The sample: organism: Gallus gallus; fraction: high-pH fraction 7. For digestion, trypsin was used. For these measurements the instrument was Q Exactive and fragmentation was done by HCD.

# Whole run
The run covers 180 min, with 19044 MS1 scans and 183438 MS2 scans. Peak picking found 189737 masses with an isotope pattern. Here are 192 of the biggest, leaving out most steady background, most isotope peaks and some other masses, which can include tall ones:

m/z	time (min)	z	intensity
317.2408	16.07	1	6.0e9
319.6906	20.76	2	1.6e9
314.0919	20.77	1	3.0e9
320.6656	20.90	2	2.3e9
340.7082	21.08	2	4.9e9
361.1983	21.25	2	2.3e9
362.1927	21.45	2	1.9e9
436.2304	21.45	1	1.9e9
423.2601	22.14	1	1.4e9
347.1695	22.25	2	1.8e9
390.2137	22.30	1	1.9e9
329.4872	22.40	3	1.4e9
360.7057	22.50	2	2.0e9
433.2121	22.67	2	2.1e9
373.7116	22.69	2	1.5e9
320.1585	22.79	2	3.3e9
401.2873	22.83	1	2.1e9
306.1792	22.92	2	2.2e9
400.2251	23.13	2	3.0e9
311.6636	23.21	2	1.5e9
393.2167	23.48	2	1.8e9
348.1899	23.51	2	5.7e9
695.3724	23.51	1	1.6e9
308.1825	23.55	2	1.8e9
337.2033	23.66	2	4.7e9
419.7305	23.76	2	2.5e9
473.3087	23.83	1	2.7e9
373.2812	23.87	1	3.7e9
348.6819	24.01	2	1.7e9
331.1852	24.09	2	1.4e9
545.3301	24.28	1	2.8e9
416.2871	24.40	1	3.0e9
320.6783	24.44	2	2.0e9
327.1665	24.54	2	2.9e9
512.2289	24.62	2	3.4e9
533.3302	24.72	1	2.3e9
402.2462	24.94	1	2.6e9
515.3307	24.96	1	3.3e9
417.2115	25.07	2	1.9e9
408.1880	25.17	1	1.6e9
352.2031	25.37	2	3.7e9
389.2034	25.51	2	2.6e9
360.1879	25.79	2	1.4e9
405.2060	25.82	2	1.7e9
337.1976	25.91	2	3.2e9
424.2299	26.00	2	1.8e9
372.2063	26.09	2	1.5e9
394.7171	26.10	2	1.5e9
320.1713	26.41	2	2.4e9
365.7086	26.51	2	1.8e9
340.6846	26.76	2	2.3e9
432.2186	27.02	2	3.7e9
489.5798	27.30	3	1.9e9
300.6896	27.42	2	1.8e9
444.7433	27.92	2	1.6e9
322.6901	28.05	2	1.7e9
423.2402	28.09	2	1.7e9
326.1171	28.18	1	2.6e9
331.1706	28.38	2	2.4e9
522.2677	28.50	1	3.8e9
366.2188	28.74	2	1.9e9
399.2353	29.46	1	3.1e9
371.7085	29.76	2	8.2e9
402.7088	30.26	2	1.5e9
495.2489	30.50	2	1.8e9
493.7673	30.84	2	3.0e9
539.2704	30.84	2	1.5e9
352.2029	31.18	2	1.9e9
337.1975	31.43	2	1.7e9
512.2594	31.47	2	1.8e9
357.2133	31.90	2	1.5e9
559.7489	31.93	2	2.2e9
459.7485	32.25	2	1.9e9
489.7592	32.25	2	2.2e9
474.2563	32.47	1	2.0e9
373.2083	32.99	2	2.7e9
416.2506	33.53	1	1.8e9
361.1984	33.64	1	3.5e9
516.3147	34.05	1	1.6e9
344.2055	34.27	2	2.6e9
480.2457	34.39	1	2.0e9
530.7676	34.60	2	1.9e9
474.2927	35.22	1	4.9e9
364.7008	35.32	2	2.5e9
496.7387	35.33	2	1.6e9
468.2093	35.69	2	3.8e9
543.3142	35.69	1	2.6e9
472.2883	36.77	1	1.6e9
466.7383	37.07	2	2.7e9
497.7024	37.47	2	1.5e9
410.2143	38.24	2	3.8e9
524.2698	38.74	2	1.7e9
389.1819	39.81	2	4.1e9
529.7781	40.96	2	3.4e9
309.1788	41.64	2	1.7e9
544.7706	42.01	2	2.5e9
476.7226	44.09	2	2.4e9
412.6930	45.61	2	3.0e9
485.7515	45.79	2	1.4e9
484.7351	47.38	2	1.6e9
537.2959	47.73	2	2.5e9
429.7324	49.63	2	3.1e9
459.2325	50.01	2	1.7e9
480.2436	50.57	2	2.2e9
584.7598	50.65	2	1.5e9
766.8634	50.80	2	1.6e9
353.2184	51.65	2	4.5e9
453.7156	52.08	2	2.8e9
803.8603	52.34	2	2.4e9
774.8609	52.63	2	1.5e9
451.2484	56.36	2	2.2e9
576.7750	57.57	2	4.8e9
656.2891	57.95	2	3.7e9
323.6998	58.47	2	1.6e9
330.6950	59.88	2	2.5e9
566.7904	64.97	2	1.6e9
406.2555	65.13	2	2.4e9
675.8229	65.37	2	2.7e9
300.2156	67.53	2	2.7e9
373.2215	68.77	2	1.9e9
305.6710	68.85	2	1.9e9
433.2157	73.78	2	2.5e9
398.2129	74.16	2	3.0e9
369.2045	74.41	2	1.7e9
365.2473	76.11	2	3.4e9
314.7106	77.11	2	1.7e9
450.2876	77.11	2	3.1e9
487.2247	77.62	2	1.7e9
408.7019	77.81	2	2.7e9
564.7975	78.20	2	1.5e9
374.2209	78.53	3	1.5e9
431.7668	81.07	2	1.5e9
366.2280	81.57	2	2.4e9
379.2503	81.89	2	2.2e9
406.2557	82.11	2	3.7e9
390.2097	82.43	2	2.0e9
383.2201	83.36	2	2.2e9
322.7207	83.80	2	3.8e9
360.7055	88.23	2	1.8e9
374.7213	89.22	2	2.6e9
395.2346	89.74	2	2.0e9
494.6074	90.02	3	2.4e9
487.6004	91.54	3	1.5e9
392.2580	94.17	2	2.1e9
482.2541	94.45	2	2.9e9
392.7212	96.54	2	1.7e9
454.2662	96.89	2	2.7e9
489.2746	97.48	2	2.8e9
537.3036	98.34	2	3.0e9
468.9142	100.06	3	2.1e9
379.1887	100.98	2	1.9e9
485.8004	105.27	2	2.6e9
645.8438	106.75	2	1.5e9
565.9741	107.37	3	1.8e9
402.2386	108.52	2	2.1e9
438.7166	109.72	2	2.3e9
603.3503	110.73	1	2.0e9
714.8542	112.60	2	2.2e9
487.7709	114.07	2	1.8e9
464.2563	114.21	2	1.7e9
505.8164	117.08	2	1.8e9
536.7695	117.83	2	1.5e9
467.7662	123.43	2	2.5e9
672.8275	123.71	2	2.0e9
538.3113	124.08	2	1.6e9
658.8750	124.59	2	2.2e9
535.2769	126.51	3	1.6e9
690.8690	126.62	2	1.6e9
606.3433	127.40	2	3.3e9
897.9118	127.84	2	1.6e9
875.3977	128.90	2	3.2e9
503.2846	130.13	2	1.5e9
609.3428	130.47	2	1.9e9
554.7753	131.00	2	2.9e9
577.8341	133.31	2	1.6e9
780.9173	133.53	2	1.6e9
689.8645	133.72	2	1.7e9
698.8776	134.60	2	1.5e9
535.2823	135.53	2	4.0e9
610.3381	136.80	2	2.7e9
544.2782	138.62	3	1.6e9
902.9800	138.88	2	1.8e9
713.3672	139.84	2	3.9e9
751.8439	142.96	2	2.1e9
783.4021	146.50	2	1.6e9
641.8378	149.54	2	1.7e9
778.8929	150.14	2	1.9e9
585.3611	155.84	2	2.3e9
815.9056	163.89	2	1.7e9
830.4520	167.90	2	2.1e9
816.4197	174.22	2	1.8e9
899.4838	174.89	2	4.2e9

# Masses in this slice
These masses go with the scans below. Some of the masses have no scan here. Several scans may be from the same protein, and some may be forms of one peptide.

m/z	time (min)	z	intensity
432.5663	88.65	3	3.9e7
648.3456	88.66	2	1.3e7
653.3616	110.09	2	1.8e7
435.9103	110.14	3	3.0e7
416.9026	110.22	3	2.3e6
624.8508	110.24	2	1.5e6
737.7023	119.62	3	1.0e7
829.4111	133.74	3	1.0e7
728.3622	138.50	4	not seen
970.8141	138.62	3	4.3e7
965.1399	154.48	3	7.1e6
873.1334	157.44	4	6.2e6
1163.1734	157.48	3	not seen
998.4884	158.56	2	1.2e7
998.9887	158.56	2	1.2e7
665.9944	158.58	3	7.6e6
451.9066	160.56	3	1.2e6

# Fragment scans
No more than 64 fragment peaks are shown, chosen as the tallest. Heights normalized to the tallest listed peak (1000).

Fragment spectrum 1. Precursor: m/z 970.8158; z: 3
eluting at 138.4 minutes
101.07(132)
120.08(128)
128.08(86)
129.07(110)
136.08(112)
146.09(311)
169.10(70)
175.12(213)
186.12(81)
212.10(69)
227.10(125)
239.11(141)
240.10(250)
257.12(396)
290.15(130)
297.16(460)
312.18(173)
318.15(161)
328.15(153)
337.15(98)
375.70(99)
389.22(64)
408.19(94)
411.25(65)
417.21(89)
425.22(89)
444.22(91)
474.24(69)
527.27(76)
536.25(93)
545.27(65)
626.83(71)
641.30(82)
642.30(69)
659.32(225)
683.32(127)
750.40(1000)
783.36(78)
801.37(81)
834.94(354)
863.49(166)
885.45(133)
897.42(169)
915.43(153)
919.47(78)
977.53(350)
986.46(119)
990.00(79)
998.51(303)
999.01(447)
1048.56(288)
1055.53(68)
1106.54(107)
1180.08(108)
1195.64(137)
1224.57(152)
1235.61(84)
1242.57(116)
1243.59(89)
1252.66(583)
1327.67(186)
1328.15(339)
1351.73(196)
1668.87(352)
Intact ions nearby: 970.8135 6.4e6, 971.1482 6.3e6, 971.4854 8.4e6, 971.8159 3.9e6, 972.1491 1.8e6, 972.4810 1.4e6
Putative IDs:
#1 QQPAQFTNPETPGYVGFANLPNQVHR 99%
From: Septin (SEPTIN2, A0A8V1A0E1)
Explained peaks:
101.07(132) "a1"
120.08(128) "F immonium"
128.08(86) "?"
129.07(110) "?"
136.08(112) "Y immonium"
146.09(311) "?"
169.10(70) "internal PA"
175.12(213) "y1"
186.12(81) "?"
212.10(69) "internal NP"
227.10(125) "internal PE"
239.11(141) "b2-H2O"
240.10(250) "b2-NH3"
257.12(396) "b2"
290.15(130) "?"
297.16(460) "internal QPA"
312.18(173) "y2"
318.15(161) "internal PGY"
328.15(153) "internal PET"
337.15(98) "b3-NH3"
375.70(99) "y6^2"
389.22(64) "?"
408.19(94) "b4-NH3"
411.25(65) "y3"
417.21(89) "internal PGYV"
425.22(89) "b4"
444.22(91) "internal PAQF"
474.24(69) "internal PGYVG"
527.27(76) "?"
536.25(93) "b5-NH3"
545.27(65) "internal PAQFT"
626.83(71) "y11^2"
641.30(82) "?"
642.30(69) "?"
659.32(225) "internal PAQFTN"
683.32(127) "b6-NH3"
750.40(1000) "y6"
783.36(78) "?"
801.37(81) "?"
834.94(354) "y15^2"
863.49(166) "y7"
885.45(133) "y16^2"
897.42(169) "b8-H2O"
915.43(153) "b8"
919.47(78) "?"
977.53(350) "y8"
986.46(119) "?"
990.00(79) "y18-NH3^2"
998.51(303) "y18^2"
999.01(447) "y18^2 M+1"
1048.56(288) "y9"
1055.53(68) "y19^2"
1106.54(107) "?"
1180.08(108) "?"
1195.64(137) "y10"
1224.57(152) "b11-H2O"
1235.61(84) "?"
1242.57(116) "b11"
1243.59(89) "?"
1252.66(583) "y11"
1327.67(186) "y24^2"
1328.15(339) "?"
1351.73(196) "y12"
1668.87(352) "y15"

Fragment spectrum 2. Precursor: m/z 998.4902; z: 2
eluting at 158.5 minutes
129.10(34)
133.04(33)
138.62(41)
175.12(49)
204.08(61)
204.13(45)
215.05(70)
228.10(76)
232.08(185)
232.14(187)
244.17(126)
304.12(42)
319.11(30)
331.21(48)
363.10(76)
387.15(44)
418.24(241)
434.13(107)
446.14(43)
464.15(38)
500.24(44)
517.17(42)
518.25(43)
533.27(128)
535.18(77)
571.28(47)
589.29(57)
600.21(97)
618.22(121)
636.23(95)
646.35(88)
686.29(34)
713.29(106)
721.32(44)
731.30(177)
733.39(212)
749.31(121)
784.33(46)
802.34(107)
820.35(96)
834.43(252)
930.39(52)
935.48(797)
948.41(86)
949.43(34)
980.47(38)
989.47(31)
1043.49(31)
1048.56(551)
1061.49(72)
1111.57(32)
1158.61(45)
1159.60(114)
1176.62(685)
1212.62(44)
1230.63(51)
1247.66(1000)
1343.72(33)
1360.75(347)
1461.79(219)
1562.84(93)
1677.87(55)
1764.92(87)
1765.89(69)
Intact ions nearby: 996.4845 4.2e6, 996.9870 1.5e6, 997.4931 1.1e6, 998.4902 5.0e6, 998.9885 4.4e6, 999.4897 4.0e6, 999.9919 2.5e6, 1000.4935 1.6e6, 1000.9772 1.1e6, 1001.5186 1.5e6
Putative IDs:
#1 AC(cam)SDTTLAQITTSLDSVGR 99%
From: G protein subunit beta 4 (GNB4, E1BW98)
Explained peaks:
129.10(34) "?"
133.04(33) "C(cam) immonium"
138.62(41) "?"
175.12(49) "y1"
204.08(61) "a2"
204.13(45) "?"
215.05(70) "?"
228.10(76) "?"
232.08(185) "b2"
232.14(187) "y2"
244.17(126) "?"
304.12(42) "internal SDT"
319.11(30) "b3"
331.21(48) "y3"
363.10(76) "internal C(cam)SD"
387.15(44) "?"
418.24(241) "y4"
434.13(107) "b4"
446.14(43) "?"
464.15(38) "?"
500.24(44) "?"
517.17(42) "b5-H2O"
518.25(43) "?"
533.27(128) "y5"
535.18(77) "b5"
571.28(47) "?"
589.29(57) "?"
600.21(97) "?"
618.22(121) "b6-H2O"
636.23(95) "b6"
646.35(88) "y6"
686.29(34) "?"
713.29(106) "?"
721.32(44) "a7"
731.30(177) "b7-H2O"
733.39(212) "y7"
749.31(121) "b7"
784.33(46) "?"
802.34(107) "b8-H2O"
820.35(96) "b8"
834.43(252) "y8"
930.39(52) "b9-H2O"
935.48(797) "y9"
948.41(86) "b9"
949.43(34) "?"
980.47(38) "?"
989.47(31) "?"
1043.49(31) "b10-H2O"
1048.56(551) "y10"
1061.49(72) "b10"
1111.57(32) "?"
1158.61(45) "y11-H2O"
1159.60(114) "y11-NH3"
1176.62(685) "y11"
1212.62(44) "?"
1230.63(51) "y12-NH3"
1247.66(1000) "y12"
1343.72(33) "y13-NH3"
1360.75(347) "y13"
1461.79(219) "y14"
1562.84(93) "y15"
1677.87(55) "y16"
1764.92(87) "?"
1765.89(69) "?"

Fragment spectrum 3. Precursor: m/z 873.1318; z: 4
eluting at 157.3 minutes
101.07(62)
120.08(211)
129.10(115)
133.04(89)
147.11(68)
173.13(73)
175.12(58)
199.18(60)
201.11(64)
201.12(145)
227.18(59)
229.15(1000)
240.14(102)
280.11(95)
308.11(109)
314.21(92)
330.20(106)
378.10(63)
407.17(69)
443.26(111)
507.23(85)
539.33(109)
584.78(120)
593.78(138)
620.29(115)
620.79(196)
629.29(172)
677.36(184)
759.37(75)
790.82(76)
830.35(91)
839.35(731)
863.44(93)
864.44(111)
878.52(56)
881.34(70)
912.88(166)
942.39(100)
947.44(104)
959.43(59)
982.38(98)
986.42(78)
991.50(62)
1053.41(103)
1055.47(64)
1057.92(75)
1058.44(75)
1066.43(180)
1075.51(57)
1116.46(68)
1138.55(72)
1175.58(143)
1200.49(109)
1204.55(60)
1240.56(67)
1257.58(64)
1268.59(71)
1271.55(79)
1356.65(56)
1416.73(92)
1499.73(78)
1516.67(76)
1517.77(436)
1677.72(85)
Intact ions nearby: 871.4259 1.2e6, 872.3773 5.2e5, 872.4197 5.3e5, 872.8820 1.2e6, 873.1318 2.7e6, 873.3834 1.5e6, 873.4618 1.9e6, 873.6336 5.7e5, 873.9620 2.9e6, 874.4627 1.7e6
Putative IDs:
#1 QSFTGHVSDINAVC(cam)FFPN(deam)GHAFATGSDDATC(cam)R selected as M+2 90%
From: G protein subunit beta 4 (GNB4, E1BW98)
Explained peaks:
101.07(62) "a1"
120.08(211) "F immonium"
129.10(115) "?"
133.04(89) "C(cam) immonium"
147.11(68) "?"
173.13(73) "?"
175.12(58) "y1"
199.18(60) "?"
201.11(64) "?"
201.12(145) "?"
227.18(59) "?"
229.15(1000) "?"
240.14(102) "?"
280.11(95) "internal C(cam)F-CO"
308.11(109) "internal C(cam)F"
314.21(92) "?"
330.20(106) "?"
378.10(63) "?"
407.17(69) "internal PN(deam)GH"
443.26(111) "?"
507.23(85) "y4"
539.33(109) "?"
584.78(120) "b11-H2O^2"
593.78(138) "b11^2"
620.29(115) "b12-H2O^2"
620.79(196) "b12-NH3^2"
629.29(172) "b12^2"
677.36(184) "?"
759.37(75) "?"
790.82(76) "y15^2"
830.35(91) "y16-H2O^2"
839.35(731) "y16^2"
863.44(93) "?"
864.44(111) "?"
878.52(56) "?"
881.34(70) "y8"
912.88(166) "y17^2"
942.39(100) "b9-NH3"
947.44(104) "?"
959.43(59) "b9"
982.38(98) "y9"
986.42(78) "y18^2"
991.50(62) "?"
1053.41(103) "y10"
1055.47(64) "b10-NH3"
1057.92(75) "y19-NH3^2"
1058.44(75) "?"
1066.43(180) "y19^2"
1075.51(57) "?"
1116.46(68) "?"
1138.55(72) "?"
1175.58(143) "?"
1200.49(109) "y11"
1204.55(60) "?"
1240.56(67) "b12-NH3"
1257.58(64) "b12"
1268.59(71) "?"
1271.55(79) "y12"
1356.65(56) "b13"
1416.73(92) "?"
1499.73(78) "?"
1516.67(76) "b14"
1517.77(436) "?"
1677.72(85) "y16"

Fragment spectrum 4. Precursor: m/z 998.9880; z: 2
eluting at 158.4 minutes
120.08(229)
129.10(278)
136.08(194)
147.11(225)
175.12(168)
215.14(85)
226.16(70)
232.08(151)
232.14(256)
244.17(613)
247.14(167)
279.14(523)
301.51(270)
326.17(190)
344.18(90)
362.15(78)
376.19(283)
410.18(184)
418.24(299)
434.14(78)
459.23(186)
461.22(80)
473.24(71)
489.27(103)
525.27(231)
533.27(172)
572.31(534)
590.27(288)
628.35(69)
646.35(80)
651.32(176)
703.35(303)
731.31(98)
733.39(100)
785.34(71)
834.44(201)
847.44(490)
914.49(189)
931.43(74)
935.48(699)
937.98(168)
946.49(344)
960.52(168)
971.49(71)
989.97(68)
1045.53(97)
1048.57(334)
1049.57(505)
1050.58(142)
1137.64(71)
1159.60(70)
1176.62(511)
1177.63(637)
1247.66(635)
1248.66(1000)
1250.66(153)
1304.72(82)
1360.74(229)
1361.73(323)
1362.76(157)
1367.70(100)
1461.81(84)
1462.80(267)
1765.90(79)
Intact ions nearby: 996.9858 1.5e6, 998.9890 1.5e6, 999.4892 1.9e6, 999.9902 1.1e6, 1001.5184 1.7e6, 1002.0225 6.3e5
Putative IDs:
#1 AC(cam)SDTTLAQITTSLDSVGR selected as M+1 99%
From: G protein subunit beta 4 (GNB4, E1BW98)
Explained peaks:
120.08(229) "?"
129.10(278) "?"
136.08(194) "?"
147.11(225) "?"
175.12(168) "y1"
215.14(85) "?"
226.16(70) "?"
232.08(151) "b2"
232.14(256) "y2"
244.17(613) "?"
247.14(167) "?"
279.14(523) "?"
301.51(270) "?"
326.17(190) "?"
344.18(90) "?"
362.15(78) "?"
376.19(283) "?"
410.18(184) "?"
418.24(299) "y4"
434.14(78) "b4"
459.23(186) "?"
461.22(80) "?"
473.24(71) "?"
489.27(103) "?"
525.27(231) "?"
533.27(172) "y5"
572.31(534) "?"
590.27(288) "?"
628.35(69) "y6-H2O"
646.35(80) "y6"
651.32(176) "?"
703.35(303) "?"
731.31(98) "b7-H2O"
733.39(100) "y7"
785.34(71) "?"
834.44(201) "y8"
847.44(490) "?"
914.49(189) "?"
931.43(74) "?"
935.48(699) "y9"
937.98(168) "?"
946.49(344) "?"
960.52(168) "?"
971.49(71) "?"
989.97(68) "precursor-NH3^2"
1045.53(97) "?"
1048.57(334) "y10"
1049.57(505) "y10 M+1"
1050.58(142) "?"
1137.64(71) "?"
1159.60(70) "y11-NH3"
1176.62(511) "y11"
1177.63(637) "y11 M+1"
1247.66(635) "y12"
1248.66(1000) "y12 M+1"
1250.66(153) "?"
1304.72(82) "?"
1360.74(229) "y13"
1361.73(323) "y13 M+1"
1362.76(157) "?"
1367.70(100) "?"
1461.81(84) "y14"
1462.80(267) "?"
1765.90(79) "?"

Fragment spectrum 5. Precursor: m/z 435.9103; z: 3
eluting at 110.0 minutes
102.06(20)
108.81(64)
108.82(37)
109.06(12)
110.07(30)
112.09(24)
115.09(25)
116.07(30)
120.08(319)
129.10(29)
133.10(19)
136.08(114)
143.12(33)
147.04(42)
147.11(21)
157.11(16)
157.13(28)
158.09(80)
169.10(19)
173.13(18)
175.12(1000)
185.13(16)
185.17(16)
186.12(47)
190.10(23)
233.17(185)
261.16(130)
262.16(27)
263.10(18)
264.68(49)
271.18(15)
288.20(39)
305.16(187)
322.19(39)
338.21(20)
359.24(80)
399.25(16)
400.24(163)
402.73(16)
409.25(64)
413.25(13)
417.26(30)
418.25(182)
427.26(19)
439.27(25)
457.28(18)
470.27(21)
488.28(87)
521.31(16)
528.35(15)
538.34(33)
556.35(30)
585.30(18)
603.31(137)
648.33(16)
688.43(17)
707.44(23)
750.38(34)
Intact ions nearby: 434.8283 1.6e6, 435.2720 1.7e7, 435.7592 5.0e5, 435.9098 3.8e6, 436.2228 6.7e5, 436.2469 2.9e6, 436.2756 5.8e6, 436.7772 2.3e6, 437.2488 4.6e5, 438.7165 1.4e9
Putative IDs:
#1 (cam)-GLKTVFDEAIR 40%
#2 GLK(cam)TVFDEAIR 35%
Localization is not certain.
From: Ras-related C3 botulinum toxin substrate 1 (RAC1, P63000, Homo sapiens) (or a close relative), if the peptide is right
Explained peaks (top candidate):
102.06(20) "E immonium"
108.81(64) "?"
108.82(37) "?"
109.06(12) "?"
110.07(30) "?"
112.09(24) "R-NH3 immonium"
115.09(25) "?"
116.07(30) "?"
120.08(319) "F immonium"
129.10(29) "?"
133.10(19) "?"
136.08(114) "?"
143.12(33) "?"
147.04(42) "?"
147.11(21) "?"
157.11(16) "y1-H2O"
157.13(28) "internal AI-CO"
158.09(80) "y1-NH3"
169.10(19) "?"
173.13(18) "?"
175.12(1000) "y1"
185.13(16) "internal AI"
185.17(16) "?"
186.12(47) "?"
190.10(23) "?"
233.17(185) "?"
261.16(130) "?"
262.16(27) "?"
263.10(18) "internal FD"
264.68(49) "?"
271.18(15) "y2-NH3"
288.20(39) "y2"
305.16(187) "?"
322.19(39) "?"
338.21(20) "?"
359.24(80) "y3"
399.25(16) "?"
400.24(163) "?"
402.73(16) "?"
409.25(64) "?"
413.25(13) "?"
417.26(30) "?"
418.25(182) "?"
427.26(19) "?"
439.27(25) "b4-H2O"
457.28(18) "b4"
470.27(21) "y4-H2O"
488.28(87) "y4"
521.31(16) "?"
528.35(15) "a5"
538.34(33) "b5-H2O"
556.35(30) "b5"
585.30(18) "y5-H2O"
603.31(137) "y5"
648.33(16) "?"
688.43(17) "?"
707.44(23) "?"
750.38(34) "y6"

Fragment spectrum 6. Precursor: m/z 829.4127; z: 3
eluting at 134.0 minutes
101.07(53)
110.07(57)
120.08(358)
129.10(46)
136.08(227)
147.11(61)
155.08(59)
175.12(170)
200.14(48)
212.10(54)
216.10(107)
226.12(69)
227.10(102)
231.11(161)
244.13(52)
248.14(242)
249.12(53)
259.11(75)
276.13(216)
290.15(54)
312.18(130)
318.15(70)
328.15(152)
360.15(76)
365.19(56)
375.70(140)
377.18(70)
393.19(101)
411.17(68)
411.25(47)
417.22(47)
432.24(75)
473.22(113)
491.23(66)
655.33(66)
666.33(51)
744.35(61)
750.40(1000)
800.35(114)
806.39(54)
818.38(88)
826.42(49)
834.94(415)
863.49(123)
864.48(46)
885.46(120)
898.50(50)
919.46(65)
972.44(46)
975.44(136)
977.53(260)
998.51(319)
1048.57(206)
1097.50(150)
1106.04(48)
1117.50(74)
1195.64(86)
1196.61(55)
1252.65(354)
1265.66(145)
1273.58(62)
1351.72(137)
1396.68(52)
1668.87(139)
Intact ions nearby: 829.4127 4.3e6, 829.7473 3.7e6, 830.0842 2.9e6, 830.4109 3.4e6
Relative to scan 1, this peptide measures about 424.21 Da lighter. The peaks in common include scan 1's y9, y10, y11, y12, y15, y15^2, y16^2 and y18^2. Shifted by that mass: scan 1's b8 to 491.23 (b4 here), b11 to 818.38 (b7 here).
Putative IDs:
#1 QFTNPETPGYVGFANLPNQVHR 99%
From: Septin (SEPTIN2, A0A8V1A0E1)
Explained peaks:
101.07(53) "a1"
110.07(57) "H immonium"
120.08(358) "F immonium"
129.10(46) "?"
136.08(227) "Y immonium"
147.11(61) "?"
155.08(59) "internal PG"
175.12(170) "y1"
200.14(48) "?"
212.10(54) "internal NP"
216.10(107) "internal TN"
226.12(69) "?"
227.10(102) "internal PE"
231.11(161) "internal FT-H2O"
244.13(52) "?"
248.14(242) "a2"
249.12(53) "internal FT"
259.11(75) "b2-NH3"
276.13(216) "b2"
290.15(54) "?"
312.18(130) "y2"
318.15(70) "internal PGY"
328.15(152) "internal PET"
360.15(76) "b3-NH3"
365.19(56) "internal QVH"
375.70(140) "y6^2"
377.18(70) "b3"
393.19(101) "?"
411.17(68) "?"
411.25(47) "y3"
417.22(47) "internal PGYV"
432.24(75) "y7^2"
473.22(113) "b4-H2O"
491.23(66) "b4"
655.33(66) "?"
666.33(51) "?"
744.35(61) "?"
750.40(1000) "y6"
800.35(114) "b7-H2O"
806.39(54) "?"
818.38(88) "b7"
826.42(49) "y15-NH3^2"
834.94(415) "y15^2"
863.49(123) "y7"
864.48(46) "?"
885.46(120) "y16^2"
898.50(50) "?"
919.46(65) "?"
972.44(46) "b9"
975.44(136) "?"
977.53(260) "y8"
998.51(319) "y18^2"
1048.57(206) "y9"
1097.50(150) "?"
1106.04(48) "?"
1117.50(74) "b10-H2O"
1195.64(86) "y10"
1196.61(55) "?"
1252.65(354) "y11"
1265.66(145) "?"
1273.58(62) "b12-H2O"
1351.72(137) "y12"
1396.68(52) "?"
1668.87(139) "y15"

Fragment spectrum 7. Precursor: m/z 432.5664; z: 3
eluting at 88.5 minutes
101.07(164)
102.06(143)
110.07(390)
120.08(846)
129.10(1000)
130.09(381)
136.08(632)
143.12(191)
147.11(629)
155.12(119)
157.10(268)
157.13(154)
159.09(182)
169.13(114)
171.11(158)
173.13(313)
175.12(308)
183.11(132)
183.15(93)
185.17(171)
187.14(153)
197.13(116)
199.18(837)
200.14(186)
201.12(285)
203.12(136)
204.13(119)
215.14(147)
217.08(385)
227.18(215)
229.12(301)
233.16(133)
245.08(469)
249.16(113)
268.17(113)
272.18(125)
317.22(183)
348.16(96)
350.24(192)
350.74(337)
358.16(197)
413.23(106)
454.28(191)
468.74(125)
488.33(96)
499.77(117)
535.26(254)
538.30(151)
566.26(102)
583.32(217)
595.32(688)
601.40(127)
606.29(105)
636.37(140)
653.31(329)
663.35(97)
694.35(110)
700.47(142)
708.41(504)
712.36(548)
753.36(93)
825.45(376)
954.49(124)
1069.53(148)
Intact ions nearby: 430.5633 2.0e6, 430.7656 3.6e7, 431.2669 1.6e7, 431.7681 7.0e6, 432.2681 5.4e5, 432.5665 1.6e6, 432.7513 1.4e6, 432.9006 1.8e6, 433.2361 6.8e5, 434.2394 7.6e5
Putative IDs:
#1 ILDEIEEHGIK 99%
From: Septin (SEPTIN2, A0A8V1A0E1)
Explained peaks:
101.07(164) "?"
102.06(143) "E immonium"
110.07(390) "H immonium"
120.08(846) "?"
129.10(1000) "y1-H2O"
130.09(381) "y1-NH3"
136.08(632) "?"
143.12(191) "?"
147.11(629) "y1"
155.12(119) "?"
157.10(268) "?"
157.13(154) "?"
159.09(182) "?"
169.13(114) "?"
171.11(158) "?"
173.13(313) "?"
175.12(308) "?"
183.11(132) "?"
183.15(93) "?"
185.17(171) "?"
187.14(153) "?"
197.13(116) "?"
199.18(837) "a2"
200.14(186) "?"
201.12(285) "?"
203.12(136) "?"
204.13(119) "?"
215.14(147) "?"
217.08(385) "?"
227.18(215) "b2"
229.12(301) "?"
233.16(133) "?"
245.08(469) "?"
249.16(113) "?"
268.17(113) "?"
272.18(125) "?"
317.22(183) "y3"
348.16(96) "?"
350.24(192) "?"
350.74(337) "?"
358.16(197) "internal LDE"
413.23(106) "y7^2"
454.28(191) "y4"
468.74(125) "y8-H2O^2"
488.33(96) "?"
499.77(117) "?"
535.26(254) "y9^2"
538.30(151) "?"
566.26(102) "?"
583.32(217) "y5"
595.32(688) "?"
601.40(127) "?"
606.29(105) "?"
636.37(140) "?"
653.31(329) "?"
663.35(97) "?"
694.35(110) "y6-H2O"
700.47(142) "?"
708.41(504) "?"
712.36(548) "y6"
753.36(93) "?"
825.45(376) "y7"
954.49(124) "y8"
1069.53(148) "y9"

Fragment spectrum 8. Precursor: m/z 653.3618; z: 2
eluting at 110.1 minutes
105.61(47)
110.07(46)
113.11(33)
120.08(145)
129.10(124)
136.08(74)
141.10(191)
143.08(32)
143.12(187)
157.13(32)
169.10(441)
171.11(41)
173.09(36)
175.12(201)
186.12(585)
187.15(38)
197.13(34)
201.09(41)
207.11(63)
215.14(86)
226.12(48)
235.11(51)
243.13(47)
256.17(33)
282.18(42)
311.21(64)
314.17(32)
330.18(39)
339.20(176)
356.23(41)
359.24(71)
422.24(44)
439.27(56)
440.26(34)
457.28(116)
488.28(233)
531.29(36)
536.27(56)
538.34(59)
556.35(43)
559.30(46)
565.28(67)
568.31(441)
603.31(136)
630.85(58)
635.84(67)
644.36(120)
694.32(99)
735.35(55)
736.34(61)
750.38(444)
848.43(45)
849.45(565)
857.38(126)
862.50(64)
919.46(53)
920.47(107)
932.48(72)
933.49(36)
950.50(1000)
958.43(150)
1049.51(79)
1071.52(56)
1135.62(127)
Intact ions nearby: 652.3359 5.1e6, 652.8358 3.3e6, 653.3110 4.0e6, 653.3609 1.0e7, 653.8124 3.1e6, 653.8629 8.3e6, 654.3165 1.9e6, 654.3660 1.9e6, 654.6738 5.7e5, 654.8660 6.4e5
Putative IDs:
#1 GLK(cam)TVFDEAIR 90%
From: Ras-related C3 botulinum toxin substrate 1 (RAC1, P63000, Homo sapiens) (or a close relative)
Explained peaks:
105.61(47) "?"
110.07(46) "?"
113.11(33) "?"
120.08(145) "F immonium"
129.10(124) "?"
136.08(74) "?"
141.10(191) "?"
143.08(32) "?"
143.12(187) "a2"
157.13(32) "?"
169.10(441) "?"
171.11(41) "b2"
173.09(36) "internal EA-CO"
175.12(201) "y1"
186.12(585) "?"
187.15(38) "?"
197.13(34) "?"
201.09(41) "internal EA"
207.11(63) "?"
215.14(86) "?"
226.12(48) "?"
235.11(51) "?"
243.13(47) "?"
256.17(33) "?"
282.18(42) "?"
311.21(64) "?"
314.17(32) "internal EAI"
330.18(39) "?"
339.20(176) "b3-NH3"
356.23(41) "b3"
359.24(71) "y3"
422.24(44) "?"
439.27(56) "b4-H2O"
440.26(34) "?"
457.28(116) "b4"
488.28(233) "y4"
531.29(36) "?"
536.27(56) "?"
538.34(59) "b5-H2O"
556.35(43) "b5"
559.30(46) "y9-H2O^2"
565.28(67) "?"
568.31(441) "y9^2"
603.31(136) "y5"
630.85(58) "?"
635.84(67) "?"
644.36(120) "precursor-H2O^2"
694.32(99) "?"
735.35(55) "?"
736.34(61) "?"
750.38(444) "y6"
848.43(45) "?"
849.45(565) "y7"
857.38(126) "?"
862.50(64) "?"
919.46(53) "?"
920.47(107) "?"
932.48(72) "y8-H2O"
933.49(36) "?"
950.50(1000) "y8"
958.43(150) "?"
1049.51(79) "?"
1071.52(56) "?"
1135.62(127) "y9"

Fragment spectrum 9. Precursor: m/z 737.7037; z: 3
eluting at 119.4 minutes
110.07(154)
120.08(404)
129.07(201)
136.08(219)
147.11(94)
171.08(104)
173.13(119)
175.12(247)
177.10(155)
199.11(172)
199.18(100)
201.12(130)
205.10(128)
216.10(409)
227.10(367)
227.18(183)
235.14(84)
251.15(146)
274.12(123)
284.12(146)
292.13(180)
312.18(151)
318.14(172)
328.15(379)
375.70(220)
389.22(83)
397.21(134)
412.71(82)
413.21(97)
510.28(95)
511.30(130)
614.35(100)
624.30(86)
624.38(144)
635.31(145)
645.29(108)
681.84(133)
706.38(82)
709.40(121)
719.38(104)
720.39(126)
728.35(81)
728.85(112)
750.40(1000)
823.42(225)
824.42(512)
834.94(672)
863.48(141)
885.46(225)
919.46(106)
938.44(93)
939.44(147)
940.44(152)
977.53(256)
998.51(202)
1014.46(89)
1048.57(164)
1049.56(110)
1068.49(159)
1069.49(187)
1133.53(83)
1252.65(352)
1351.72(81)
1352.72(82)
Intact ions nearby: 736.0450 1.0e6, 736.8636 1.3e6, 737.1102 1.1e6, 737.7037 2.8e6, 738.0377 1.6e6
Against scan 6, this peptide measures about 275.13 Da lighter. Shared peaks include scan 6's y7, y8, y9, y11, y12, y15^2, y16^2 and y18^2. Shifted by that mass: scan 6's b4 to 216.10 (b2 here).
Putative IDs:
#1 TNPETPGYVGFANLPNQVHR 99%
From: Septin (SEPTIN2, A0A8V1A0E1)
Explained peaks:
110.07(154) "H immonium"
120.08(404) "F immonium"
129.07(201) "?"
136.08(219) "Y immonium"
147.11(94) "?"
171.08(104) "?"
173.13(119) "?"
175.12(247) "y1"
177.10(155) "internal GF-CO"
199.11(172) "internal TP"
199.18(100) "?"
201.12(130) "?"
205.10(128) "internal GF"
216.10(409) "b2"
227.10(367) "internal PE"
227.18(183) "?"
235.14(84) "?"
251.15(146) "?"
274.12(123) "?"
284.12(146) "?"
292.13(180) "?"
312.18(151) "y2"
318.14(172) "internal PGY"
328.15(379) "internal PET"
375.70(220) "y6^2"
389.22(83) "?"
397.21(134) "?"
412.71(82) "?"
413.21(97) "?"
510.28(95) "?"
511.30(130) "?"
614.35(100) "?"
624.30(86) "?"
624.38(144) "?"
635.31(145) "?"
645.29(108) "internal PETPGY"
681.84(133) "?"
706.38(82) "?"
709.40(121) "?"
719.38(104) "?"
720.39(126) "?"
728.35(81) "?"
728.85(112) "?"
750.40(1000) "y6"
823.42(225) "?"
824.42(512) "?"
834.94(672) "y15^2"
863.48(141) "y7"
885.46(225) "y16^2"
919.46(106) "?"
938.44(93) "?"
939.44(147) "?"
940.44(152) "?"
977.53(256) "y8"
998.51(202) "y18^2"
1014.46(89) "?"
1048.57(164) "y9"
1049.56(110) "?"
1068.49(159) "?"
1069.49(187) "?"
1133.53(83) "?"
1252.65(352) "y11"
1351.72(81) "y12"
1352.72(82) "y12 M+1"

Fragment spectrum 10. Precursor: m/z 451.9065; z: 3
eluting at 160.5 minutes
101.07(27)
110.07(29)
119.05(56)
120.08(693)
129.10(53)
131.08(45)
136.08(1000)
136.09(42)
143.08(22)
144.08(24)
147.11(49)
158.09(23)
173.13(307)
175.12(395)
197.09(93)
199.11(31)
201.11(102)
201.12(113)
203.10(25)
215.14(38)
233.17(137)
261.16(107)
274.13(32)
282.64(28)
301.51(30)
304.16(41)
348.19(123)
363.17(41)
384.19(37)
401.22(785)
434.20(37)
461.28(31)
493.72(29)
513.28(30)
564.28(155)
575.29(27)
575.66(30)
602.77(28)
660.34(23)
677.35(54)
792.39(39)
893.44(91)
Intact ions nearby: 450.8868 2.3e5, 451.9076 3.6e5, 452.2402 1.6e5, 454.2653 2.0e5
Putative IDs:
#1 SLFLTDLYPER 99%
From: Septin (SEPTIN2, A0A8V1A0E1) (or a close relative)
Explained peaks:
101.07(27) "?"
110.07(29) "?"
119.05(56) "?"
120.08(693) "F immonium"
129.10(53) "?"
131.08(45) "?"
136.08(1000) "Y immonium"
136.09(42) "?"
143.08(22) "?"
144.08(24) "?"
147.11(49) "?"
158.09(23) "y1-NH3"
173.13(307) "a2"
175.12(395) "y1"
197.09(93) "?"
199.11(31) "?"
201.11(102) "y3^2"
201.12(113) "b2"
203.10(25) "?"
215.14(38) "internal LT"
233.17(137) "internal LF-CO"
261.16(107) "internal LF"
274.13(32) "y4-NH3^2"
282.64(28) "y4^2"
301.51(30) "?"
304.16(41) "y2"
348.19(123) "b3"
363.17(41) "?"
384.19(37) "y3-NH3"
401.22(785) "y3"
434.20(37) "?"
461.28(31) "b4"
493.72(29) "?"
513.28(30) "?"
564.28(155) "y4"
575.29(27) "?"
575.66(30) "?"
602.77(28) "?"
660.34(23) "y5-NH3"
677.35(54) "b6"
792.39(39) "y6"
893.44(91) "y7"

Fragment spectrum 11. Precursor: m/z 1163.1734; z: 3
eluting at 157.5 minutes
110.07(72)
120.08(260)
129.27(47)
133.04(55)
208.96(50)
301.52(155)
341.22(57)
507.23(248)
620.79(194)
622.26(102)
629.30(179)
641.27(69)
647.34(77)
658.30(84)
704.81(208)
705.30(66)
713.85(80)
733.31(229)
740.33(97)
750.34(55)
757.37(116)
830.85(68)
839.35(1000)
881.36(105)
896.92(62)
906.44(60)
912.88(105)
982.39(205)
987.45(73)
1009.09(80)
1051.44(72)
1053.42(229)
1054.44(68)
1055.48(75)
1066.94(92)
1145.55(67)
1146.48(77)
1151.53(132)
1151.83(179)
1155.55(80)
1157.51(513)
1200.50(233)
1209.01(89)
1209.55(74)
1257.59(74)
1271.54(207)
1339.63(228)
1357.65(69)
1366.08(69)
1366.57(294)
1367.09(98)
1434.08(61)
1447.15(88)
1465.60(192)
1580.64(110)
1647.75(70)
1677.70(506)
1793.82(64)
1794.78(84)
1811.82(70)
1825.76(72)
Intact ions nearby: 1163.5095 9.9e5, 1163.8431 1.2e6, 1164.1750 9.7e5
Putative IDs:
#1 QSFTGHVSDINAVC(cam)FFPN(deam)GHAFATGSDDATC(cam)R 90%
From: G protein subunit beta 4 (GNB4, E1BW98)
Explained peaks:
110.07(72) "H immonium"
120.08(260) "F immonium"
129.27(47) "?"
133.04(55) "C(cam) immonium"
208.96(50) "?"
301.52(155) "?"
341.22(57) "?"
507.23(248) "y4"
620.79(194) "b12-NH3^2"
622.26(102) "y5"
629.30(179) "b12^2"
641.27(69) "b6-NH3"
647.34(77) "?"
658.30(84) "b6"
704.81(208) "y13^2"
705.30(66) "?"
713.85(80) "?"
733.31(229) "y14^2"
740.33(97) "?"
750.34(55) "b14-NH3^2"
757.37(116) "b7"
830.85(68) "?"
839.35(1000) "y16^2"
881.36(105) "?"
896.92(62) "?"
906.44(60) "?"
912.88(105) "y17^2"
982.39(205) "y9"
987.45(73) "?"
1009.09(80) "?"
1051.44(72) "?"
1053.42(229) "y10"
1054.44(68) "?"
1055.48(75) "b10-NH3"
1066.94(92) "?"
1145.55(67) "?"
1146.48(77) "?"
1151.53(132) "?"
1151.83(179) "?"
1155.55(80) "?"
1157.51(513) "precursor-NH3^3"
1200.50(233) "y11"
1209.01(89) "?"
1209.55(74) "b22-NH3^2"
1257.59(74) "b12"
1271.54(207) "y12"
1339.63(228) "b13-NH3"
1357.65(69) "?"
1366.08(69) "y25^2"
1366.57(294) "?"
1367.09(98) "?"
1434.08(61) "?"
1447.15(88) "?"
1465.60(192) "y14"
1580.64(110) "y15"
1647.75(70) "?"
1677.70(506) "y16"
1793.82(64) "?"
1794.78(84) "?"
1811.82(70) "?"
1825.76(72) "?"

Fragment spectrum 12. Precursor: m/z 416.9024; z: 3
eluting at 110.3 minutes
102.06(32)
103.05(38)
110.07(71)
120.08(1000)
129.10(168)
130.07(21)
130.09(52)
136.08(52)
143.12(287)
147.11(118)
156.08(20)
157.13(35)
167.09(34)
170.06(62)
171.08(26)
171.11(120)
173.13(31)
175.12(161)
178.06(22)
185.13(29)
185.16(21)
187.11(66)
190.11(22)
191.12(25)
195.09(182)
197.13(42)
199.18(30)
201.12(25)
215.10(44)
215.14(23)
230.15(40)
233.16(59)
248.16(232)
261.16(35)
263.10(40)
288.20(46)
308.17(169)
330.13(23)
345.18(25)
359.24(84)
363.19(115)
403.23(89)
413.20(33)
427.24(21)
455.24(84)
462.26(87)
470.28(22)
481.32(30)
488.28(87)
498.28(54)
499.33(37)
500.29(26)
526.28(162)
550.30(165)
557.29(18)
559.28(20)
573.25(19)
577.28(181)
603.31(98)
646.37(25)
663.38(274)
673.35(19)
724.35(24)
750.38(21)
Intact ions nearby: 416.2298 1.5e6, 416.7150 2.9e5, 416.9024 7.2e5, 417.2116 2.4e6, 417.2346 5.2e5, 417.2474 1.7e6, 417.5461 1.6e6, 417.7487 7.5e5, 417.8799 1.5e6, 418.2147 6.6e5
Compared with scan 8, this peptide measures about 57.02 Da lighter. Shared peaks include scan 8's b2, y1, y3, y4, y5 and y6. Shifted by that mass: that scan's b5 to 499.33.
Putative IDs:
#1 GLKTVFDEAIR 99%
From: Ras-related C3 botulinum toxin substrate 1 (RAC1, P63000, Homo sapiens) (or a close relative)
Explained peaks:
102.06(32) "E immonium"
103.05(38) "?"
110.07(71) "?"
120.08(1000) "F immonium"
129.10(168) "?"
130.07(21) "?"
130.09(52) "?"
136.08(52) "?"
143.12(287) "a2"
147.11(118) "?"
156.08(20) "?"
157.13(35) "?"
167.09(34) "?"
170.06(62) "?"
171.08(26) "?"
171.11(120) "b2"
173.13(31) "?"
175.12(161) "y1"
178.06(22) "?"
185.13(29) "?"
185.16(21) "?"
187.11(66) "?"
190.11(22) "?"
191.12(25) "?"
195.09(182) "?"
197.13(42) "?"
199.18(30) "?"
201.12(25) "?"
215.10(44) "?"
215.14(23) "?"
230.15(40) "?"
233.16(59) "?"
248.16(232) "?"
261.16(35) "?"
263.10(40) "?"
288.20(46) "y2"
308.17(169) "?"
330.13(23) "?"
345.18(25) "?"
359.24(84) "y3"
363.19(115) "?"
403.23(89) "?"
413.20(33) "?"
427.24(21) "?"
455.24(84) "?"
462.26(87) "?"
470.28(22) "y4-H2O"
481.32(30) "b5-H2O"
488.28(87) "y4"
498.28(54) "?"
499.33(37) "b5"
500.29(26) "?"
526.28(162) "?"
550.30(165) "?"
557.29(18) "?"
559.28(20) "?"
573.25(19) "?"
577.28(181) "?"
603.31(98) "y5"
646.37(25) "?"
663.38(274) "?"
673.35(19) "?"
724.35(24) "?"
750.38(21) "y6"
Further peaks fit a co-eluting peptide: GHIFAFDVDTK (3+), giving y1 147.11, b2 195.09, y2 248.16, b3 308.17, y3 363.19, b4 455.24, y4 462.26, b5 526.28, y5 577.28, b6 673.35, y6 724.35

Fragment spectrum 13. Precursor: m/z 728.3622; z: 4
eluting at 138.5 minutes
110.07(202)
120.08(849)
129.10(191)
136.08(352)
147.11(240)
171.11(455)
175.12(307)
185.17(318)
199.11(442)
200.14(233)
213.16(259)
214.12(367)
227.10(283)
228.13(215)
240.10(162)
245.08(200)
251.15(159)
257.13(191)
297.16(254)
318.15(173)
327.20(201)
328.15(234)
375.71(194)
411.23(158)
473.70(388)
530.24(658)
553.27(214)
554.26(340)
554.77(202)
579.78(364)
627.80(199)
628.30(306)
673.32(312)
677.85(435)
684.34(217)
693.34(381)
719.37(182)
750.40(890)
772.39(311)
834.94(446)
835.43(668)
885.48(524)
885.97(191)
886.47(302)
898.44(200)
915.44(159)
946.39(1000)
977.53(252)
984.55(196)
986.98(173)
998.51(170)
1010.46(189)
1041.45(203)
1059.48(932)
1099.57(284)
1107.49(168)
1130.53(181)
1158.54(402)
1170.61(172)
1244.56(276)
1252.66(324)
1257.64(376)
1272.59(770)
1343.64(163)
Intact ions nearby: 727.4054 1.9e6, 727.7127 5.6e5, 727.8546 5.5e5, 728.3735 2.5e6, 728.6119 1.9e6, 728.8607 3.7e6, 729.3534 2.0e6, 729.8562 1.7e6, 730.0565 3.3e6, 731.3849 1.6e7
Same neutral mass as scan 1, in a different charge state and at about the same time. Recurring here: that scan's b8, y1, y6, y6^2, y8, y11, y15^2 and y18^2.
Putative IDs:
#1 QQPAQFTNPETPGYVGFANLPNQVHR 90%
From: Septin (SEPTIN2, A0A8V1A0E1)
Explained peaks:
110.07(202) "H immonium"
120.08(849) "F immonium"
129.10(191) "?"
136.08(352) "Y immonium"
147.11(240) "?"
171.11(455) "?"
175.12(307) "y1"
185.17(318) "?"
199.11(442) "?"
200.14(233) "?"
213.16(259) "?"
214.12(367) "?"
227.10(283) "?"
228.13(215) "?"
240.10(162) "b2-NH3"
245.08(200) "?"
251.15(159) "?"
257.13(191) "b2"
297.16(254) "internal QPA"
318.15(173) "internal PGY"
327.20(201) "?"
328.15(234) "internal PET"
375.71(194) "y6^2"
411.23(158) "?"
473.70(388) "?"
530.24(658) "?"
553.27(214) "b5"
554.26(340) "?"
554.77(202) "?"
579.78(364) "?"
627.80(199) "?"
628.30(306) "?"
673.32(312) "?"
677.85(435) "?"
684.34(217) "?"
693.34(381) "?"
719.37(182) "?"
750.40(890) "y6"
772.39(311) "?"
834.94(446) "y15^2"
835.43(668) "y15^2 M+1"
885.48(524) "?"
885.97(191) "?"
886.47(302) "?"
898.44(200) "?"
915.44(159) "b8"
946.39(1000) "?"
977.53(252) "y8"
984.55(196) "?"
986.98(173) "?"
998.51(170) "y18^2"
1010.46(189) "?"
1041.45(203) "?"
1059.48(932) "?"
1099.57(284) "?"
1107.49(168) "?"
1130.53(181) "?"
1158.54(402) "?"
1170.61(172) "?"
1244.56(276) "?"
1252.66(324) "y11"
1257.64(376) "?"
1272.59(770) "?"
1343.64(163) "?"

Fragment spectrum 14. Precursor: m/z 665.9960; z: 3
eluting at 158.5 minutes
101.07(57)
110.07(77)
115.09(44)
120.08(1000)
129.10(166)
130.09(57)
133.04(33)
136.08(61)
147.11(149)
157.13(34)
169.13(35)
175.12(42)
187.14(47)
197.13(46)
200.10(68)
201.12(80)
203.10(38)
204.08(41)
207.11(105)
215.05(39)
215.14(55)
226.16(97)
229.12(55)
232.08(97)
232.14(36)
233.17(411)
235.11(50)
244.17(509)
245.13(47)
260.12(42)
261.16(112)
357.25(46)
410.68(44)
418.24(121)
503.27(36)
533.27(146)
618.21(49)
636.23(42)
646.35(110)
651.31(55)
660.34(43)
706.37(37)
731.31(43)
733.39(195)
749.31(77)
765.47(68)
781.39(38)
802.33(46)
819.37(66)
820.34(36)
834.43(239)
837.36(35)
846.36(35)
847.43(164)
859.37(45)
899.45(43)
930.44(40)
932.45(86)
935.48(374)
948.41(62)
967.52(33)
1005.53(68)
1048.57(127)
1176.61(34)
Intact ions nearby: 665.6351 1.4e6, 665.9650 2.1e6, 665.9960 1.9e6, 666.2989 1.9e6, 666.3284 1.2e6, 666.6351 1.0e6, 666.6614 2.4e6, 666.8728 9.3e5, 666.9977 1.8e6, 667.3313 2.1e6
Same neutral mass as scan 2, at another charge and at about the same time. Shared peaks include that scan's y2, y4, y5, y6, y7, y8, y9 and y10.
Putative IDs:
#1 AC(cam)SDTTLAQITTSLDSVGR 99%
From: G protein subunit beta 4 (GNB4, E1BW98)
Explained peaks:
101.07(57) "Q immonium"
110.07(77) "?"
115.09(44) "?"
120.08(1000) "?"
129.10(166) "?"
130.09(57) "?"
133.04(33) "C(cam) immonium"
136.08(61) "?"
147.11(149) "?"
157.13(34) "?"
169.13(35) "?"
175.12(42) "y1"
187.14(47) "?"
197.13(46) "?"
200.10(68) "?"
201.12(80) "?"
203.10(38) "?"
204.08(41) "a2"
207.11(105) "?"
215.05(39) "?"
215.14(55) "?"
226.16(97) "?"
229.12(55) "?"
232.08(97) "b2"
232.14(36) "y2"
233.17(411) "?"
235.11(50) "?"
244.17(509) "?"
245.13(47) "?"
260.12(42) "?"
261.16(112) "?"
357.25(46) "?"
410.68(44) "?"
418.24(121) "y4"
503.27(36) "?"
533.27(146) "y5"
618.21(49) "b6-H2O"
636.23(42) "b6"
646.35(110) "y6"
651.31(55) "?"
660.34(43) "?"
706.37(37) "?"
731.31(43) "b7-H2O"
733.39(195) "y7"
749.31(77) "b7"
765.47(68) "?"
781.39(38) "?"
802.33(46) "b8-H2O"
819.37(66) "?"
820.34(36) "b8"
834.43(239) "y8"
837.36(35) "?"
846.36(35) "?"
847.43(164) "?"
859.37(45) "?"
899.45(43) "?"
930.44(40) "?"
932.45(86) "?"
935.48(374) "y9"
948.41(62) "b9"
967.52(33) "?"
1005.53(68) "?"
1048.57(127) "y10"
1176.61(34) "?"

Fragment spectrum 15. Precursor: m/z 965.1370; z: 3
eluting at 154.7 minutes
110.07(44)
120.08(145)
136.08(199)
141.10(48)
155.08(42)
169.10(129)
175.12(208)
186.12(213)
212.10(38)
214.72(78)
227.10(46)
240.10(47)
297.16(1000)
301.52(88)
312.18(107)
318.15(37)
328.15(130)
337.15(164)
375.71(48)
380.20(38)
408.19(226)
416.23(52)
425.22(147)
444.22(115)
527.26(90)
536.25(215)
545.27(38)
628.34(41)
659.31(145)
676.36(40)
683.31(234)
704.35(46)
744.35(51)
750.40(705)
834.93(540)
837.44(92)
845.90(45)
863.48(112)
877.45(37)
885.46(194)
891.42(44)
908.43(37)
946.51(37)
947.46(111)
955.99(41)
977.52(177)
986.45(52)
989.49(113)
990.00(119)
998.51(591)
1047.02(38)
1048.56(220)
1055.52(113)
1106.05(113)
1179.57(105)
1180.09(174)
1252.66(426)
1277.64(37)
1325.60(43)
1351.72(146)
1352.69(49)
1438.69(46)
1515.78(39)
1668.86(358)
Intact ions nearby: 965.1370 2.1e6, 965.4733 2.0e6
Against scan 13, this peptide measures about 17.03 Da lighter. Shared peaks include scan 13's y1, y6, y6^2, y8, y11, y15^2 and y18^2. Shifted by that mass: scan 13's b2 to 240.10, b5 to 536.25.
Putative IDs:
#1 (pyro)-QQPAQFTNPETPGYVGFANLPNQVHR 99%
From: Septin (SEPTIN2, A0A8V1A0E1)
Explained peaks:
110.07(44) "H immonium"
120.08(145) "F immonium"
136.08(199) "Y immonium"
141.10(48) "internal PA-CO"
155.08(42) "internal PG"
169.10(129) "internal PA"
175.12(208) "y1"
186.12(213) "?"
212.10(38) "a2"
214.72(78) "?"
227.10(46) "internal PE"
240.10(47) "b2"
297.16(1000) "internal QPA"
301.52(88) "?"
312.18(107) "y2"
318.15(37) "internal PGY"
328.15(130) "internal PET"
337.15(164) "b3"
375.71(48) "y6^2"
380.20(38) "?"
408.19(226) "b4"
416.23(52) "?"
425.22(147) "internal QPAQ"
444.22(115) "internal PAQF"
527.26(90) "?"
536.25(215) "b5"
545.27(38) "internal PAQFT"
628.34(41) "?"
659.31(145) "internal PAQFTN"
676.36(40) "?"
683.31(234) "b6"
704.35(46) "?"
744.35(51) "?"
750.40(705) "y6"
834.93(540) "y15^2"
837.44(92) "?"
845.90(45) "?"
863.48(112) "y7"
877.45(37) "?"
885.46(194) "y16^2"
891.42(44) "?"
908.43(37) "?"
946.51(37) "?"
947.46(111) "?"
955.99(41) "?"
977.52(177) "y8"
986.45(52) "?"
989.49(113) "?"
990.00(119) "?"
998.51(591) "y18^2"
1047.02(38) "y19-NH3^2"
1048.56(220) "y9"
1055.52(113) "y19^2"
1106.05(113) "y20^2"
1179.57(105) "?"
1180.09(174) "?"
1252.66(426) "y11"
1277.64(37) "?"
1325.60(43) "?"
1351.72(146) "y12"
1352.69(49) "?"
1438.69(46) "?"
1515.78(39) "?"
1668.86(358) "y15"

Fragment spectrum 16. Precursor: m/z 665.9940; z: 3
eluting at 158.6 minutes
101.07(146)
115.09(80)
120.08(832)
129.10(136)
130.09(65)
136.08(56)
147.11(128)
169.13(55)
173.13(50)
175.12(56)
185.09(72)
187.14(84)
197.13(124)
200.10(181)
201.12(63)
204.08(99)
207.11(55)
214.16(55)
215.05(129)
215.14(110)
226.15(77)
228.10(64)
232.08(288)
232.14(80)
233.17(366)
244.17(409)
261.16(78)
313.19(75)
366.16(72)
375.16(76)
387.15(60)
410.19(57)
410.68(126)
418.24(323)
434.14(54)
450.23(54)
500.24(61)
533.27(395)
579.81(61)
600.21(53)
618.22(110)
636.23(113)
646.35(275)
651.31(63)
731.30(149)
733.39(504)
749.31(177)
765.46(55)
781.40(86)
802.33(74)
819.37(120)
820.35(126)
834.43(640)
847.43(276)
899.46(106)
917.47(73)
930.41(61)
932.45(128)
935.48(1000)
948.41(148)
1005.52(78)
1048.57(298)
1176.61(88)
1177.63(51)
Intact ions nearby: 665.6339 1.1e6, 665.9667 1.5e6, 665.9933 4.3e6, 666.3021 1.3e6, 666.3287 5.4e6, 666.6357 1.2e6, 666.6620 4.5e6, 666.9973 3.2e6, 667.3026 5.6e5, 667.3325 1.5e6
Same neutral mass as scan 2, at another charge and at about the same time. Recurring here: scan 2's y2, y4, y5, y6, y7, y8, y9 and y10.
Putative IDs:
#1 AC(cam)SDTTLAQITTSLDSVGR 99%
From: G protein subunit beta 4 (GNB4, E1BW98)
Explained peaks:
101.07(146) "Q immonium"
115.09(80) "?"
120.08(832) "?"
129.10(136) "?"
130.09(65) "?"
136.08(56) "?"
147.11(128) "?"
169.13(55) "?"
173.13(50) "internal SL-CO"
175.12(56) "y1"
185.09(72) "?"
187.14(84) "internal TL-CO"
197.13(124) "internal TL-H2O"
200.10(181) "internal AQ"
201.12(63) "internal SL"
204.08(99) "a2"
207.11(55) "?"
214.16(55) "?"
215.05(129) "?"
215.14(110) "internal TL"
226.15(77) "?"
228.10(64) "?"
232.08(288) "b2"
232.14(80) "y2"
233.17(366) "?"
244.17(409) "?"
261.16(78) "?"
313.19(75) "internal LAQ"
366.16(72) "?"
375.16(76) "?"
387.15(60) "?"
410.19(57) "?"
410.68(126) "?"
418.24(323) "y4"
434.14(54) "b4"
450.23(54) "?"
500.24(61) "?"
533.27(395) "y5"
579.81(61) "y11-H2O^2"
600.21(53) "?"
618.22(110) "b6-H2O"
636.23(113) "b6"
646.35(275) "y6"
651.31(63) "?"
731.30(149) "b7-H2O"
733.39(504) "y7"
749.31(177) "b7"
765.46(55) "?"
781.40(86) "?"
802.33(74) "b8-H2O"
819.37(120) "?"
820.35(126) "b8"
834.43(640) "y8"
847.43(276) "?"
899.46(106) "?"
917.47(73) "y9-H2O"
930.41(61) "b9-H2O"
932.45(128) "?"
935.48(1000) "y9"
948.41(148) "b9"
1005.52(78) "?"
1048.57(298) "y10"
1176.61(88) "?"
1177.63(51) "?"

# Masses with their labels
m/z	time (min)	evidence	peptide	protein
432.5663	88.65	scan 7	ILDEIEEHGIK	SEPTIN2
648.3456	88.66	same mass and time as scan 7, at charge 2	ILDEIEEHGIK	SEPTIN2
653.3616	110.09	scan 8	GLK(cam)TVFDEAIR	RAC1 (or a close relative)
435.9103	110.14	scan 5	(cam)-GLKTVFDEAIR (only a guess)	RAC1 (or a close relative), if the peptide is right
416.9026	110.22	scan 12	GLKTVFDEAIR	RAC1 (or a close relative)
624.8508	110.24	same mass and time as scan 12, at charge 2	GLKTVFDEAIR	RAC1 (or a close relative)
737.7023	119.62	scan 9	TNPETPGYVGFANLPNQVHR	SEPTIN2
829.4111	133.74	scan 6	QFTNPETPGYVGFANLPNQVHR	SEPTIN2
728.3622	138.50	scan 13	QQPAQFTNPETPGYVGFANLPNQVHR	SEPTIN2
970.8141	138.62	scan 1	QQPAQFTNPETPGYVGFANLPNQVHR	SEPTIN2
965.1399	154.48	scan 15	(pyro)-QQPAQFTNPETPGYVGFANLPNQVHR	SEPTIN2
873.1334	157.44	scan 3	QSFTGHVSDINAVC(cam)FFPN(deam)GHAFATGSDDATC(cam)R selected as M+2	GNB4
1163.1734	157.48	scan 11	QSFTGHVSDINAVC(cam)FFPN(deam)GHAFATGSDDATC(cam)R	GNB4
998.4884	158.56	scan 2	AC(cam)SDTTLAQITTSLDSVGR	GNB4
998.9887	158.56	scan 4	AC(cam)SDTTLAQITTSLDSVGR selected as M+1	GNB4
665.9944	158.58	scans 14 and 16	AC(cam)SDTTLAQITTSLDSVGR	GNB4
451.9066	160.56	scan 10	SLFLTDLYPER	SEPTIN2 (or a close relative)

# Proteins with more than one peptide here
- Scans 1, 6, 7, 9, 10, 13 and 15: 5 peptides of Septin (SEPTIN2, A0A8V1A0E1). These scans cover residues 4-29, 56-66 and 199-209 of its 374 residues. 1 of the peptides could also come from a close relative.
- Scans 2, 3, 4, 11, 14 and 16: 2 peptides of G protein subunit beta 4 (GNB4, E1BW98). These scans cover residues 24-42 and 220-251 of its 340 residues.